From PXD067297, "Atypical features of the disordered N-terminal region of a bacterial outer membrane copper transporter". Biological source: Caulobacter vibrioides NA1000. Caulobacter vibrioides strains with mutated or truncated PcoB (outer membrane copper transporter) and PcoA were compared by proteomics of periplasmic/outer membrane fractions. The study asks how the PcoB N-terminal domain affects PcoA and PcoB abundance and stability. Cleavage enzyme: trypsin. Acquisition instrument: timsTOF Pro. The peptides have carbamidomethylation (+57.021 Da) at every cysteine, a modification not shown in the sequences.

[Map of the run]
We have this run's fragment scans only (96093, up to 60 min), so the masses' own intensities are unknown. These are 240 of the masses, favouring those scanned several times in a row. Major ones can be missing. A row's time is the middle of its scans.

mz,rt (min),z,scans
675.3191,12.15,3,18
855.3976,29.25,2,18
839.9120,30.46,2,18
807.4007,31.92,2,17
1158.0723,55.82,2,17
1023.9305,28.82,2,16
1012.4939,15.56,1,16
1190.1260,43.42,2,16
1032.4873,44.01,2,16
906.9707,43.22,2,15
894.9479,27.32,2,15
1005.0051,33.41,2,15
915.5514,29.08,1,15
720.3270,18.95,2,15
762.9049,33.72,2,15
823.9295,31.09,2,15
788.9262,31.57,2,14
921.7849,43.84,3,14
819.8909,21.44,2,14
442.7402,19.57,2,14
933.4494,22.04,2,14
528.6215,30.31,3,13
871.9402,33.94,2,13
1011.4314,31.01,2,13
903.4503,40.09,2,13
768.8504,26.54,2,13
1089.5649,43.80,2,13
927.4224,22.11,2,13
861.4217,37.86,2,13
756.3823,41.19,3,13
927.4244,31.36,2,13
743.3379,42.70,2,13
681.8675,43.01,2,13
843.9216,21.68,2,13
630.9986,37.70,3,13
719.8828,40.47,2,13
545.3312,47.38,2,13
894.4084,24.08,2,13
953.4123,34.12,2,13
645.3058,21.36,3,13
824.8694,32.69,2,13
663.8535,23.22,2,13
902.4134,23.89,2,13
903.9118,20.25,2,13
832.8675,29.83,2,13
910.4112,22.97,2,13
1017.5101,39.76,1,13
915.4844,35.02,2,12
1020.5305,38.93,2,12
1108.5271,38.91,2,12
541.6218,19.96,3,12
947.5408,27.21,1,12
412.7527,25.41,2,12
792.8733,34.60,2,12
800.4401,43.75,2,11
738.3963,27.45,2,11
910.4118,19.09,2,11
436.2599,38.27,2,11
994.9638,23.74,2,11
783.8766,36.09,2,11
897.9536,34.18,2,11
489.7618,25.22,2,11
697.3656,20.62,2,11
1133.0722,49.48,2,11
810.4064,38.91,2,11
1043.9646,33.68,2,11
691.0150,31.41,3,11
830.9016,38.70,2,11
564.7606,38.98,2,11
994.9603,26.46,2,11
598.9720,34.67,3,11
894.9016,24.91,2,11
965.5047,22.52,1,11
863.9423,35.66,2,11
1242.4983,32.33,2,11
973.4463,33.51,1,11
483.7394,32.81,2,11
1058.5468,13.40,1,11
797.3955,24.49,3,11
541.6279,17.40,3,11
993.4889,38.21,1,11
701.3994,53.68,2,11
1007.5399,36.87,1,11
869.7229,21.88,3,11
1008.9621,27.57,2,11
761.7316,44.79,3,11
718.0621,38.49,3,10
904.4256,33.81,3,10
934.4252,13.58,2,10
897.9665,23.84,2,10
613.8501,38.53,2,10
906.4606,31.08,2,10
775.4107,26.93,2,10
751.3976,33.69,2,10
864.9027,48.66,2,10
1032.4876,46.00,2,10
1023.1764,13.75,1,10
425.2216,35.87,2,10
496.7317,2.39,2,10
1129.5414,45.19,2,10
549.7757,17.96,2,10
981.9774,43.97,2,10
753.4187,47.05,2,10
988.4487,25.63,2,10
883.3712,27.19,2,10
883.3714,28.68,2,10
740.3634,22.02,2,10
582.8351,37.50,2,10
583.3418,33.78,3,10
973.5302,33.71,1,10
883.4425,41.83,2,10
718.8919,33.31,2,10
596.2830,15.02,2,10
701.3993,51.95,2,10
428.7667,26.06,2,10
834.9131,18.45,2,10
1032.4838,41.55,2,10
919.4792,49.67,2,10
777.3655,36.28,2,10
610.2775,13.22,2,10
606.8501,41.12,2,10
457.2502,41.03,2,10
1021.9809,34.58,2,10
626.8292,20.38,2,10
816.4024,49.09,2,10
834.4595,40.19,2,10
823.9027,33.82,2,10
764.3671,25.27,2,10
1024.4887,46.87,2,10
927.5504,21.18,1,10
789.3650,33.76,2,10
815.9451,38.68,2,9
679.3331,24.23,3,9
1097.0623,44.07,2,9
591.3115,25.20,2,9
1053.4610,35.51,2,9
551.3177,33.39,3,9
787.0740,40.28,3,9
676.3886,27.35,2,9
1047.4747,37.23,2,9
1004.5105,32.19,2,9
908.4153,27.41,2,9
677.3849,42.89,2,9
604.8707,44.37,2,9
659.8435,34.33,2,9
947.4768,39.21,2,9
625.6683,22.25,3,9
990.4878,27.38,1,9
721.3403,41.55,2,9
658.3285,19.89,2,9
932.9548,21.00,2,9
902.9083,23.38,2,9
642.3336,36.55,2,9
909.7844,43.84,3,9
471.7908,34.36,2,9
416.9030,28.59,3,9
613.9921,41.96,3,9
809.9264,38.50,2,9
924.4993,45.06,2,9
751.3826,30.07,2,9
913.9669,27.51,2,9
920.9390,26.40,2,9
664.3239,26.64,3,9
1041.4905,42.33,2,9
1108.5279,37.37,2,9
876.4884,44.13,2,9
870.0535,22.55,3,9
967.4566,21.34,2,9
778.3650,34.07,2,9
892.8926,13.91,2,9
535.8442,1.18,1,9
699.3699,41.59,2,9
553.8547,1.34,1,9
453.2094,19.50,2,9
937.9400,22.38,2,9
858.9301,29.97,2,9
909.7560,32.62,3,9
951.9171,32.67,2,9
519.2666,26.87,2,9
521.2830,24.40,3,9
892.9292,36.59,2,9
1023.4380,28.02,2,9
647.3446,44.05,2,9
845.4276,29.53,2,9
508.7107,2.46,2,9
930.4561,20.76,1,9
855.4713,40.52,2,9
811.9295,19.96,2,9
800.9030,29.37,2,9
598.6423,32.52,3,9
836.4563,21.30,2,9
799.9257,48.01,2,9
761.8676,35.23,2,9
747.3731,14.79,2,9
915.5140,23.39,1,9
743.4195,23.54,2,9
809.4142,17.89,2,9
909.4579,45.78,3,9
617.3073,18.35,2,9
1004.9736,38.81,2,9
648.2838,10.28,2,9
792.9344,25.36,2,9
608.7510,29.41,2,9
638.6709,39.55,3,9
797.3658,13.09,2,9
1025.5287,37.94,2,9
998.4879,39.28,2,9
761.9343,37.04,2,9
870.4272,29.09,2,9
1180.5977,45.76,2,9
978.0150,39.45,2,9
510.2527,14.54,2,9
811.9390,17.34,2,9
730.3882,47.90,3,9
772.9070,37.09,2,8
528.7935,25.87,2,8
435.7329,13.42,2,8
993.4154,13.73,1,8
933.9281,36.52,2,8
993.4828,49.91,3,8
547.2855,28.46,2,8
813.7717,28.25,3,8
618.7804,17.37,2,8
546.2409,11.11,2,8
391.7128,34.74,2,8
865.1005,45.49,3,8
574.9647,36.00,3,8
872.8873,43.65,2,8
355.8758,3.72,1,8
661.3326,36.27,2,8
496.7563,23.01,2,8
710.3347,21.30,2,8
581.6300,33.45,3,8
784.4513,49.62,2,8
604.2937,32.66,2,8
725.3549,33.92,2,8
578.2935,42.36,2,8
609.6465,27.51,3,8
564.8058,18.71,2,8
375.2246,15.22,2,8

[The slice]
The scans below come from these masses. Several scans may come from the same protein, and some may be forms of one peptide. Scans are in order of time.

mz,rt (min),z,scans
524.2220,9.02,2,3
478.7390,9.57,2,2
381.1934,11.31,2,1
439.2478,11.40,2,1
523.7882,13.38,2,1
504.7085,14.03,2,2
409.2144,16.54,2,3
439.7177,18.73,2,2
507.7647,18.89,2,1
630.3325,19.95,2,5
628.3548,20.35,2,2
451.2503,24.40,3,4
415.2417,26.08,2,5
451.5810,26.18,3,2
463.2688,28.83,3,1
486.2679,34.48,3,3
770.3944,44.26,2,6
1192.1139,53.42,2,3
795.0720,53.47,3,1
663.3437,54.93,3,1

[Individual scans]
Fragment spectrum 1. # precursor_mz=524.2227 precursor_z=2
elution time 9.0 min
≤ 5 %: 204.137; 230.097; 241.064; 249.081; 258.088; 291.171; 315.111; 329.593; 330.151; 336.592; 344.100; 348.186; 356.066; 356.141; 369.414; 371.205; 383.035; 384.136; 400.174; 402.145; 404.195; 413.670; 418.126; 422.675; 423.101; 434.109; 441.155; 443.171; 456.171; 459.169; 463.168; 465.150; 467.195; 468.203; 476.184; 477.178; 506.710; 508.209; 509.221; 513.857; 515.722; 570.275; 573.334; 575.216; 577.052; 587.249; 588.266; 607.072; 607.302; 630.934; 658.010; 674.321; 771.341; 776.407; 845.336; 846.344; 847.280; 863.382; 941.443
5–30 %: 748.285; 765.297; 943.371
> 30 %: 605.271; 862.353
Annotated peaks:
y2 +GK 204.137
y3 +S 291.171
y4 +G 348.186
y5 +C 508.209
y6 +P 605.271
y7 +C 765.297
y8 +P 862.353
y9^2 +A 467.195
b4 443.171
y6-H2O 587.249
y7-NH3 748.285
y8-NH3 845.336
y8-H2O^2 422.675
int. PC-CO 230.097
int. PC 258.088
int. PCG 315.111
int. PCGS 402.145
Peptide matches:
* NAPCPCGSGK, high, 99%

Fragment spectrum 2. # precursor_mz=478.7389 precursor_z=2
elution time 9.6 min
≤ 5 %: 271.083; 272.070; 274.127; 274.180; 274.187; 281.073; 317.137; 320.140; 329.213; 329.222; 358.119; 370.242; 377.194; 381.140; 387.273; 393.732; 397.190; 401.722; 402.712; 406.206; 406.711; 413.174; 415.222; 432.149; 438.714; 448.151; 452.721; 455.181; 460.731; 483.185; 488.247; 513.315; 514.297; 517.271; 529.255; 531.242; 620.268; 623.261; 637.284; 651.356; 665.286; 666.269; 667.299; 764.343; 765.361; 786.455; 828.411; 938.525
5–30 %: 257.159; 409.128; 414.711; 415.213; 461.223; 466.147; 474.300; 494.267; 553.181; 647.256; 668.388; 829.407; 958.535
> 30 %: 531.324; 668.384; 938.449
Annotated peaks:
y2 +VR 274.187
y3 +L 387.273
y4 +S 474.300
y5 +G 531.324
y6 +H 668.384
y7 +C 828.411
y7^2 414.711
b4 483.185
y2-NH3 257.159
y3-NH3 370.242
y5-H2O 513.315
y5-NH3 514.297
y6-NH3 651.356
b2-H2O 271.083
b2-NH3 272.070
b3-NH3 409.128
b4-NH3 466.147
b5-NH3 553.181
b6-H2O 665.286
b6-NH3 666.269
b7-H2O 764.343
a4 455.181
Peptide matches:
* QCHGSLVR, high, 99%

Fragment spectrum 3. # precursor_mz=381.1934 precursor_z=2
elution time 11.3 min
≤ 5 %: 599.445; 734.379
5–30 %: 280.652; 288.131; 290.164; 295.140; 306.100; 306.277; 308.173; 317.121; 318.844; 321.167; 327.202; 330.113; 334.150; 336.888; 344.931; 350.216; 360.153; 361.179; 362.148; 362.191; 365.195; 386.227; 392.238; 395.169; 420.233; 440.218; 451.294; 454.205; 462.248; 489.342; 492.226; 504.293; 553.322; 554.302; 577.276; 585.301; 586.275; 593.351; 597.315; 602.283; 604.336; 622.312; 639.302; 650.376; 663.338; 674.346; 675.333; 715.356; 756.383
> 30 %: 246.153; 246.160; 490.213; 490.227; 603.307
Annotated peaks:
y2 +AR 246.153
y3 +D 361.179
y4 +E 490.227
y5 +L 603.307
y6 +A 674.346
y5-H2O 585.301
y5-NH3 586.275
Peptide matches:
* SALEDAR, high, 98%

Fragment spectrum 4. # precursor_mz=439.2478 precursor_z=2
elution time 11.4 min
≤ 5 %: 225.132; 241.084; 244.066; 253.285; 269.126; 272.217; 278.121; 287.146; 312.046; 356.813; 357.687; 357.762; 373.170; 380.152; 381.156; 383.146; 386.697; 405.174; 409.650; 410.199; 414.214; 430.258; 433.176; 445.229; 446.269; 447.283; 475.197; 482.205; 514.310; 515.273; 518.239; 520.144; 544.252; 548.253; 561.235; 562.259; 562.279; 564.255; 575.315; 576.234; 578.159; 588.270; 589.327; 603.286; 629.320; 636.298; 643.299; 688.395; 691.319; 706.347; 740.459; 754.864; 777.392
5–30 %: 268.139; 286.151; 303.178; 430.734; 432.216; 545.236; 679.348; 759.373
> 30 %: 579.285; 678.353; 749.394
Annotated peaks:
y2 +QR 303.178
y3 +E 432.216
y4 +F 579.285
y5 +V 678.353
y6 +A 749.394
b4 446.269
b5 +E 575.315
y2-NH3 286.151
y3-H2O 414.214
y4-NH3 562.259
precursor-NH3^2 430.734
int. FEQ 405.174
Peptide matches:
* KAVFEQR, high, 99%

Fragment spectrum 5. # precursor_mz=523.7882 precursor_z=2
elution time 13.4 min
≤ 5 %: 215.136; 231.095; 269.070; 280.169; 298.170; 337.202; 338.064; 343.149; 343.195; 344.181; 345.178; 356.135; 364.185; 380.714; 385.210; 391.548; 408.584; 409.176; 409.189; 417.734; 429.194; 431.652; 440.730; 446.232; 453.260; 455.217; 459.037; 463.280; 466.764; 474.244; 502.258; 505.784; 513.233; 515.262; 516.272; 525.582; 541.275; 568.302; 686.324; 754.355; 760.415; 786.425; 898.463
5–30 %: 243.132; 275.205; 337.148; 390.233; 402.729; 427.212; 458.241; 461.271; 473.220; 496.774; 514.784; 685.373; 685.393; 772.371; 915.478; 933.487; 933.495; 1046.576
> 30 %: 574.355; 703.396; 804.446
Annotated peaks:
y2 +KK 275.205
y3 +D 390.233
y4 +A 461.271
y5 +I 574.355
y6 +E 703.396
y7 +T 804.446
y7^2 402.729
y8 +E 933.487
b2 +LE 243.132
b3 +T 344.181
b4 +E 473.220
b7 +IAD 772.371
y6-H2O 685.393
y6-H2O^2 343.195
y7-H2O 786.425
y8-H2O 915.478
y8-H2O^2 458.241
b4-H2O 455.217
b5-H2O 568.302
b7-H2O 754.355
a2 215.136
precursor-H2O^2 514.784
precursor 1046.576
int. EIAD 429.194
Peptide matches:
* LETEIADKK, high, 99%

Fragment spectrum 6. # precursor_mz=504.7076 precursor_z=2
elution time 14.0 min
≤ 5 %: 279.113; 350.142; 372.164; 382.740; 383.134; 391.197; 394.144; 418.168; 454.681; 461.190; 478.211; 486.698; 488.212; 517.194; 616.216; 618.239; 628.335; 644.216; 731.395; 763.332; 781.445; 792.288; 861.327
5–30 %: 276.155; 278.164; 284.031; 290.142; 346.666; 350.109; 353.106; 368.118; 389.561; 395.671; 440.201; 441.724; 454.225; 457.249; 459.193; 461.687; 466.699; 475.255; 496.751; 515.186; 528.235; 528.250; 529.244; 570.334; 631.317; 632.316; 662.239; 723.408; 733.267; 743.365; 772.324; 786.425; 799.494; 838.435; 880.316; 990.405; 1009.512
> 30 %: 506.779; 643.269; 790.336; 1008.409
Annotated peaks:
y2 +EK 276.155
y4 +HD 528.235
y5 +D 643.269
y6 +F 790.336
y6^2 395.671
y7^2 +M 461.190
b5 618.239
b6 +D 733.267
y6-H2O 772.324
precursor 1008.409
int. DHD 368.118
int. MFD 394.144
int. FDHD 515.186
Peptide matches:
* SMFDHDEK, high, 99%

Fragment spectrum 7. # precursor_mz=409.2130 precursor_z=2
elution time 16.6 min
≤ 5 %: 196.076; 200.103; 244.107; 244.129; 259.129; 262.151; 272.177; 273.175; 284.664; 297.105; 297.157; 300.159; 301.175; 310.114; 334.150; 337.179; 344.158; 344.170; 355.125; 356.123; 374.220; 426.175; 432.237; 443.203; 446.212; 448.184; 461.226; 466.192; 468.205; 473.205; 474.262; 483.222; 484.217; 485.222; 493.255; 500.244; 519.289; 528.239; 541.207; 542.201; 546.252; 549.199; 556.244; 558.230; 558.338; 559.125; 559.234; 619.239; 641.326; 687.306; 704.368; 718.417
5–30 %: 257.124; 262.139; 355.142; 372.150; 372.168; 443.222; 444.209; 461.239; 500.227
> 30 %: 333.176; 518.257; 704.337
Annotated peaks:
y2 +DK 262.139
y3 +A 333.176
y4 +Q 461.239
y5 +G 518.257
y6 +W 704.337
y2-H2O 244.129
y4-H2O 443.222
y4-NH3 444.209
y5-H2O 500.244
y6-NH3 687.306
y6-NH3^2 344.158
a2 272.177
int. QA 200.103
int. WG 244.107
int. GQA 257.124
int. GQAD 372.150
int. WGQ 372.168
int. WGQA 443.203
Peptide matches:
* IWGQADK, high, 99%

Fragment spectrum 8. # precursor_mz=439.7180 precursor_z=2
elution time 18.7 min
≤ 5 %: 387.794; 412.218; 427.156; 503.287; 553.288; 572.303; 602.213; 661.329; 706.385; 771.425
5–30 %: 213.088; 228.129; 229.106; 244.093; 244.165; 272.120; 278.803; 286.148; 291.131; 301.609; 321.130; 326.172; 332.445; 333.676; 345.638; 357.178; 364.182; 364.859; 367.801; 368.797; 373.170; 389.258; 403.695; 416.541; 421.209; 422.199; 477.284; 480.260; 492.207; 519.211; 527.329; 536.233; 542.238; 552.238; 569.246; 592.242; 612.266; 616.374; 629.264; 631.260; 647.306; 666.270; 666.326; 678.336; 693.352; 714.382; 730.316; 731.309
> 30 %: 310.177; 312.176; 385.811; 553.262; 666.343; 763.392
Annotated peaks:
y2 +YK 310.177
y4 +NE 553.262
y5 +L 666.343
y5^2 333.676
y6 +P 763.392
b2 +DP 213.088
b3 +L 326.172
b5 +NE 569.246
y3-H2O 421.209
y4-NH3 536.233
b4-H2O 422.199
b5-NH3 552.238
int. LNE 357.178
Peptide matches:
* DPLNEYK, fairly high, 90%

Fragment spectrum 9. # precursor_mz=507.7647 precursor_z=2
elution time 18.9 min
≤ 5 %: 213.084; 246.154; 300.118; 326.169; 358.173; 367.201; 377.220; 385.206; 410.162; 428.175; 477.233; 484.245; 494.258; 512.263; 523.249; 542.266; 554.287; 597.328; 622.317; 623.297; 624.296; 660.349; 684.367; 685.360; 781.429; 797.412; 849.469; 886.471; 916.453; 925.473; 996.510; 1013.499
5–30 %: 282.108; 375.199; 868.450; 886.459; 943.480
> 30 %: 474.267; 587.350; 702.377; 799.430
Annotated peaks:
y2 +AR 246.154
y3 +E 375.199
y4 +V 474.267
y5 +I 587.350
y6 +D 702.377
y7 +P 799.430
y8 +S 886.459
y9 +G 943.480
b5 428.175
y3-NH3 358.173
y6-H2O 684.367
y7-H2O 781.429
y8-H2O 868.450
y9-H2O 925.473
b5-H2O 410.162
b6-H2O 523.249
b7-H2O 622.317
int. SPD-H2O 282.108
int. SPD 300.118
int. PDI 326.169
Peptide matches:
* AGSPDIVEAR, high, 99%

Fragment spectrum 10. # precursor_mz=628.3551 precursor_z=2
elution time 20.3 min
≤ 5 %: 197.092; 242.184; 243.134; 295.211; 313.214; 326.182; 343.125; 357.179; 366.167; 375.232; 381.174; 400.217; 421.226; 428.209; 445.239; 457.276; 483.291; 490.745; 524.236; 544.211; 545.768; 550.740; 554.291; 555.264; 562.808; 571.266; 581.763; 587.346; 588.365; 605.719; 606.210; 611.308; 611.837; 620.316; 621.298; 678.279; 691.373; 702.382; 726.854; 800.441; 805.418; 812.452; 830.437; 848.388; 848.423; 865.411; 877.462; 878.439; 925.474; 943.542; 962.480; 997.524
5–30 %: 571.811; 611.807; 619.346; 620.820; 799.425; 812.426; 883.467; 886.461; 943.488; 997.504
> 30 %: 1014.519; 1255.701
Compared with scan 9, this peptide measures about 241.18 Da heavier. Shared peaks include scan 9's y5, y6, y7, y8 and y9.
Annotated peaks:
y5 587.346
y6 +D 702.382
y7 +P 799.425
y7^2 400.217
y8 +S 886.461
y9 +G 943.488
y10 +A 1014.519
y11^2 +K 571.811
b2 +LK 242.184
b5 +AGS 457.276
y9-H2O 925.474
y10-NH3 997.504
y11-H2O^2 562.808
b3-H2O 295.211
b7-H2O^2 326.182
precursor-H2O^2 619.346
precursor 1255.701
Peptide matches:
* LKAGSPDIVEAR, high, 99%

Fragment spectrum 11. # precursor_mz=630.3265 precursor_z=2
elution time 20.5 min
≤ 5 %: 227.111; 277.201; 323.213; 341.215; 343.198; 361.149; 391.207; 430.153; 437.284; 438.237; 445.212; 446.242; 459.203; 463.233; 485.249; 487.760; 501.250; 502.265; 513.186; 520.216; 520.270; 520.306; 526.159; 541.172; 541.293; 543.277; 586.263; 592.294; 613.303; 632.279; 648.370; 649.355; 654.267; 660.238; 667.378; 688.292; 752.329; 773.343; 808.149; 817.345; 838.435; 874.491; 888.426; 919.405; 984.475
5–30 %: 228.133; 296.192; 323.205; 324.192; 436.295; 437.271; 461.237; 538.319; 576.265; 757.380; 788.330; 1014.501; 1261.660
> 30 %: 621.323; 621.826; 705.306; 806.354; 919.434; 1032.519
Annotated peaks:
y4 461.237
y5 +D 576.265
y6 +E 705.306
y7 +T 806.354
y8 +L 919.434
y9 +I 1032.519
b2 +QV 228.133
b3 +I 341.215
y6-NH3 688.292
y7-H2O 788.330
y9-H2O 1014.501
b3-H2O 323.205
b3-NH3 324.192
b4-H2O 436.295
b4-NH3 437.271
b5-NH3 538.319
b6-NH3 667.378
b8-H2O 838.435
precursor-H2O^2 621.323
precursor-NH3^2 621.826
Peptide matches:
* QVILTEDGQEK, high, 99%

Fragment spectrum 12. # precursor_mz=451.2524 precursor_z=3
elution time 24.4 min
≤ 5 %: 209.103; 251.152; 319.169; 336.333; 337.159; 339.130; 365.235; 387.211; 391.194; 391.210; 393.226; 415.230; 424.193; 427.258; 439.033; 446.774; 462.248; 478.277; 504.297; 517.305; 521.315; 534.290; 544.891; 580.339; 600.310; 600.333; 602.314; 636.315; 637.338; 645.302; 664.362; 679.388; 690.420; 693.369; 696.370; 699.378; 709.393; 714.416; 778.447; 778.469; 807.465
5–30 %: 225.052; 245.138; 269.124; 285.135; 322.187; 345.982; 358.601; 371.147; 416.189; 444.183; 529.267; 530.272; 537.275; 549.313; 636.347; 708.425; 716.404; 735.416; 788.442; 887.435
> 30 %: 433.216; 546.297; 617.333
Annotated peaks:
y3 +GSR 319.169
y4 +N 433.216
y5 +I 546.297
y6 +A 617.333
y7 +V 716.404
b2 +LH 251.152
b3 +A 322.187
b4 +A 393.226
b6 +GV 549.313
b7 +S 636.347
b8 +V 735.416
y4-NH3 416.189
y5-NH3 529.267
y6-NH3 600.310
y7-NH3 699.378
b9-H2O 788.442
a6 521.315
int. HA 209.103
int. HAAG 337.159
Peptide matches:
* LHAAGVSVAINGSR, high, 99%

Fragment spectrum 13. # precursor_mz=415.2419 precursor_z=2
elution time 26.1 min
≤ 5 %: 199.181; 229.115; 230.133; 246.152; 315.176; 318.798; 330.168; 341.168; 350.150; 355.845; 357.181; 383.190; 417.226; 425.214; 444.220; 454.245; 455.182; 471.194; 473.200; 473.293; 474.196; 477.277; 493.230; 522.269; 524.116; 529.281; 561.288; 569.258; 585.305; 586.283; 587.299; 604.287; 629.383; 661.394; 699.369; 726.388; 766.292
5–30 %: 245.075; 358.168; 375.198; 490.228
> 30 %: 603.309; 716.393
Annotated peaks:
y3 +EAR 375.198
y4 +D 490.228
y5 +I 603.309
y6 +L 716.393
y3-NH3 358.168
y4-NH3 473.200
y5-NH3 586.283
y6-NH3 699.369
a2 199.181
int. DE 245.075
Peptide matches:
* ILIDEAR, medium, 80%
* LLIDEAR, very low, 20%

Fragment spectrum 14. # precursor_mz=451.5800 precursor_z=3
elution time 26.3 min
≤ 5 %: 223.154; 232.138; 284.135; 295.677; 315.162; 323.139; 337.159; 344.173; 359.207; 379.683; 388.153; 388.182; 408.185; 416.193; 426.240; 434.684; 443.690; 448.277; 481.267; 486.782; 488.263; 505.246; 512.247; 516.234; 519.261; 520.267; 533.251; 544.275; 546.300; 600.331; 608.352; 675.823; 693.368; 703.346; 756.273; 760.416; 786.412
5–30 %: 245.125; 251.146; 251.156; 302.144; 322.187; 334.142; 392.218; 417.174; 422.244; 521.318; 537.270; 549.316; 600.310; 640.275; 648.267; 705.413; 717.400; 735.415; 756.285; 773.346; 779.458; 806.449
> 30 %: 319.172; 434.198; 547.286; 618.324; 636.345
Against scan 12, this peptide measures about 0.98 Da heavier. The peaks in common include scan 12's b2, b3, b6, b7, b8 and y3. Shifted by that mass: scan 12's y4 to 434.198, y5 to 547.286, y6 to 618.324, y7 to 717.400.
Annotated peaks:
y3 +GSR 319.172
y4 +N(+0.98) 434.198
y5 +I 547.286
y6 +A 618.324
y7 +V 717.400
b2 +LH 251.146
b3 +A 322.187
b6 +AGV 549.316
b7 +S 636.345
b8 +V 735.415
b9 +A 806.449
b12^2 +IN(+0.98)G 546.300
y2-NH3 245.125
y3-NH3 302.144
y4-H2O 416.193
y4-NH3 417.174
y6-H2O 600.310
y8-H2O 786.412
b8-H2O^2 359.207
a2 223.154
a6 521.318
a7 608.352
int. HAAG 337.159
Peptide matches:
* LHAAGVSVAIN(+0.98)GSR, high, 99%

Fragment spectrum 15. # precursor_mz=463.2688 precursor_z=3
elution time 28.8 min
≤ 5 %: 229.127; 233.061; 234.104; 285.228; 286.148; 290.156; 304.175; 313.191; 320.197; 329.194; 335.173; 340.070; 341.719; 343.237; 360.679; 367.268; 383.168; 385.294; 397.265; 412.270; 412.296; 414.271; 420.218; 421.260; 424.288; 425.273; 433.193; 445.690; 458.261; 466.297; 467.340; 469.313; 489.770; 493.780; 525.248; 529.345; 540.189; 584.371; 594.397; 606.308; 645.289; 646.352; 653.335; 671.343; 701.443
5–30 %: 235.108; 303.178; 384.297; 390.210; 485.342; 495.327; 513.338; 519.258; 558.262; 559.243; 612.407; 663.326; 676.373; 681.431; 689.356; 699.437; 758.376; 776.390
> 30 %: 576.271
Annotated peaks:
y3 +GAR 303.178
y4 +S 390.210
y5 +E 519.258
y6 +G 576.271
y7 +L 689.356
y8 +S 776.390
b4 412.296
b5 +T 513.338
b6 +V 612.407
b7 +S 699.437
y2-NH3 229.127
y3-NH3 286.148
y6-H2O 558.262
y6-NH3 559.243
y7-H2O 671.343
y8-H2O 758.376
b5-H2O 495.327
b6-H2O 594.397
b7-H2O 681.431
a3 285.228
a4 384.297
a5 485.342
Peptide matches:
* KLAVTVSLGESGAR, high, 99%

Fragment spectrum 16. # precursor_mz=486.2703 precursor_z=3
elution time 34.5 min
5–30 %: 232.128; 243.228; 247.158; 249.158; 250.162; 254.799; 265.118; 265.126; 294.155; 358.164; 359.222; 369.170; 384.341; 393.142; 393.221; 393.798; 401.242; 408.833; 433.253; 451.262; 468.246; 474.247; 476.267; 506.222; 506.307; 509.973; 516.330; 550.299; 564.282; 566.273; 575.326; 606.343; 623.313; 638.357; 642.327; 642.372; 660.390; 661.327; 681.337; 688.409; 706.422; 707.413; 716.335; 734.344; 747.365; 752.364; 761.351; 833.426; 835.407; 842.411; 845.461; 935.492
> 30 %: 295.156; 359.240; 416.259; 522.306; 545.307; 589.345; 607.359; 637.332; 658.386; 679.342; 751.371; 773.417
Annotated peaks:
y3 +LAR 359.240
y4 +Y 522.306
y5 +D 637.332
y6 +N 751.371
b3 +GVH 294.155
b4 +V 393.221
b5 +I 506.307
b6 +T 607.359
b7 +V 706.422
b9 +ND 935.492
b9^2 468.246
y6-NH3 734.344
b6-H2O 589.345
b7-H2O 688.409
int. NDY 393.142
int. HVIT 451.262
int. NDYL 506.222
Peptide matches:
* GVHVITVNDYLAR, high, 99%
Apparently also in the isolation window: SLDLELAGR (2+, m/z 487.27): y4 416.259, y5 545.307, y6 658.386, y7 773.417

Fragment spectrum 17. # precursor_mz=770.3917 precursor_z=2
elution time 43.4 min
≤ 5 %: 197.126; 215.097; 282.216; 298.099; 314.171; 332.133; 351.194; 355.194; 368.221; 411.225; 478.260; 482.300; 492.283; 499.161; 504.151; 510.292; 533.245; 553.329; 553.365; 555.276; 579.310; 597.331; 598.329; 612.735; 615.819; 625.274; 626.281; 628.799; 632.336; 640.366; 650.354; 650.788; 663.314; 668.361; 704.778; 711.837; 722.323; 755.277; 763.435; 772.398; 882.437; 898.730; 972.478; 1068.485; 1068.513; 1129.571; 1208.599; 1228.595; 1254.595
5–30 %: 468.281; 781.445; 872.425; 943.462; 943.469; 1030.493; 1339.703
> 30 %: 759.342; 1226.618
Annotated peaks:
y4 533.245
y6 +PE 759.342
y7 +L 872.425
y8 +A 943.462
y9 +S 1030.493
y10 +V 1129.571
y11 +P 1226.618
y12 +L 1339.703
b3 +EAL 314.171
b4 +P 411.225
b5 +V 510.292
b7 +SA 668.361
b8 +L 781.445
y11-H2O 1208.599
b5-H2O 492.283
b6-H2O 579.310
b7-H2O 650.354
b8-H2O 763.435
a5 482.300
a7 640.366
int. PVSA 355.194
int. PVSAL 468.281
Peptide matches:
* EALPVSALPEGWDR, high, 99%

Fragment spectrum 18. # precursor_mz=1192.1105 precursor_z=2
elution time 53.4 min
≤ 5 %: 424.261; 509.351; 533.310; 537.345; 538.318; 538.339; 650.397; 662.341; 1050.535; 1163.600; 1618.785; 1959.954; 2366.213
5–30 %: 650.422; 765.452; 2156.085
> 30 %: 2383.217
Annotated peaks:
y5 533.310
y6 +E 662.341
y10 1050.535
y11 +L 1163.600
y15 1618.785
y18 +ILD 1959.954
y20 +PV 2156.085
b5 424.261
b6 +I 537.345
b7 +L 650.422
b8 +D 765.452
precursor 2383.217
Peptide matches:
* AGVPVILDPQDDLPGSFETLGSR, fairly high, 90%

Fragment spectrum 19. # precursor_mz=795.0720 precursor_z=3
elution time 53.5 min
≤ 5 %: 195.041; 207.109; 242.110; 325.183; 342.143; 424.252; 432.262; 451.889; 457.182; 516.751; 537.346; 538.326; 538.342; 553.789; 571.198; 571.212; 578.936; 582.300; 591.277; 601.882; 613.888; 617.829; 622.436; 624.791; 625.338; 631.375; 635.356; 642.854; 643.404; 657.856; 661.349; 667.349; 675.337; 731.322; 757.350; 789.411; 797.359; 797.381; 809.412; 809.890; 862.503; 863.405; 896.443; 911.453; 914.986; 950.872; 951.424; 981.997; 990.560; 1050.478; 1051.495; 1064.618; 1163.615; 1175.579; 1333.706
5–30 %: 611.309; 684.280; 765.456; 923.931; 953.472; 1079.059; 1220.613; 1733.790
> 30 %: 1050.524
The same neutral mass as scan 18, at another charge and at about the same time. Recurring here: that scan's b5, b6, b8, y10 and y11.
Annotated peaks:
y4 432.262
y7 +FET 809.412
y8 +S 896.443
y9 +G 953.472
y10 +P 1050.524
y11 +L 1163.615
y11^2 582.300
y15^2 809.890
y16 +D 1733.790
y17^2 +L 923.931
b4 325.183
b5 +V 424.252
b6 +I 537.346
b8 +LD 765.456
b9 +P 862.503
b10 +Q 990.560
b12 +DD 1220.613
b13 +L 1333.706
y10-H2O^2 516.751
precursor-NH3^3 789.411
int. PVILD 538.326
Peptide matches:
* AGVPVILDPQDDLPGSFETLGSR, high, 99%

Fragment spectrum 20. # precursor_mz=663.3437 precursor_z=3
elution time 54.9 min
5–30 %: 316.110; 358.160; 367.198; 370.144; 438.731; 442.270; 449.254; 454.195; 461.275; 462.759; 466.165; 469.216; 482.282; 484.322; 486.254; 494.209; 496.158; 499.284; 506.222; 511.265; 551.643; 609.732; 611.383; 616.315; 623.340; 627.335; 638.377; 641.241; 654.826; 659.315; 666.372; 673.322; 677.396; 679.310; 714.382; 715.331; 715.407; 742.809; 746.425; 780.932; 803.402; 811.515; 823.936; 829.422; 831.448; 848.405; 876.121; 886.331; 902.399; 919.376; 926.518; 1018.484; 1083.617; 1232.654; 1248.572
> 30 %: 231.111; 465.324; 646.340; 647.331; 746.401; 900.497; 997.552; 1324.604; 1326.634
Annotated peaks:
y6 646.340
y8^2 +MV 438.731
y11 +EGW 1248.572
b6 611.383
y4-H2O 442.270
Peptide matches:
* IVLEGVEEGWMVADEIAK, low, 60%

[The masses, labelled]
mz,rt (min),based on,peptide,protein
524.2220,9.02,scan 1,NAPCPCGSGK,secA
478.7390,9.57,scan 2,QCHGSLVR,secA
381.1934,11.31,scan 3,SALEDAR,Imidazolonepropionase related amidohydrolase (A0A0H3C8U8)
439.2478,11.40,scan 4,KAVFEQR,secA
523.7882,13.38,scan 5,LETEIADKK,secA
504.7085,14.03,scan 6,SMFDHDEK,secA
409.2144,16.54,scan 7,IWGQADK,Imidazolonepropionase related amidohydrolase (A0A0H3C8U8)
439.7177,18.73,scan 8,DPLNEYK,secA
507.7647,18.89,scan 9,AGSPDIVEAR,Imidazolonepropionase related amidohydrolase (A0A0H3C8U8)
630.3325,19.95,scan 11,QVILTEDGQEK,secA
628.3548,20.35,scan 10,LKAGSPDIVEAR,Imidazolonepropionase related amidohydrolase (A0A0H3C8U8)
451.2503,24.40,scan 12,LHAAGVSVAINGSR,Imidazolonepropionase related amidohydrolase (A0A0H3C8U8)
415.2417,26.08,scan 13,ILIDEAR (I or L uncertain),secA
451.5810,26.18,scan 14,LHAAGVSVAIN(+0.98)GSR,Imidazolonepropionase related amidohydrolase (A0A0H3C8U8)
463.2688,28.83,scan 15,KLAVTVSLGESGAR,Imidazolonepropionase related amidohydrolase (A0A0H3C8U8)
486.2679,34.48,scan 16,GVHVITVNDYLAR,secA
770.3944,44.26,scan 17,EALPVSALPEGWDR,secA
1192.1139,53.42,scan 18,AGVPVILDPQDDLPGSFETLGSR,Imidazolonepropionase related amidohydrolase (A0A0H3C8U8)
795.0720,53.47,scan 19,AGVPVILDPQDDLPGSFETLGSR,Imidazolonepropionase related amidohydrolase (A0A0H3C8U8)
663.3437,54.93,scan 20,IVLEGVEEGWMVADEIAK (uncertain),"Imidazolonepropionase related amidohydrolase (A0A0H3C8U8), if the peptide is right"

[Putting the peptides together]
- Scans 1, 2, 4, 5, 6, 8, 11, 13, 16 and 17: 10 peptides of Protein translocase subunit SecA (secA, B8H392). These scans cover residues 124-136, 213-219, 250-257, 260-270, 549-557, 669-675, 809-815, 886-899, 903-912 and 916-923 of its 923 residues.
- Scans 3, 7, 9, 10, 12, 14, 15, 18 and 19: 7 peptides of Imidazolonepropionase related amidohydrolase (CCNA_02051, A0A0H3C8U8). These scans cover residues 179-204, 219-225, 304-326, 333-346 and 382-388 of its 450 residues. Scan 20 may belong here too.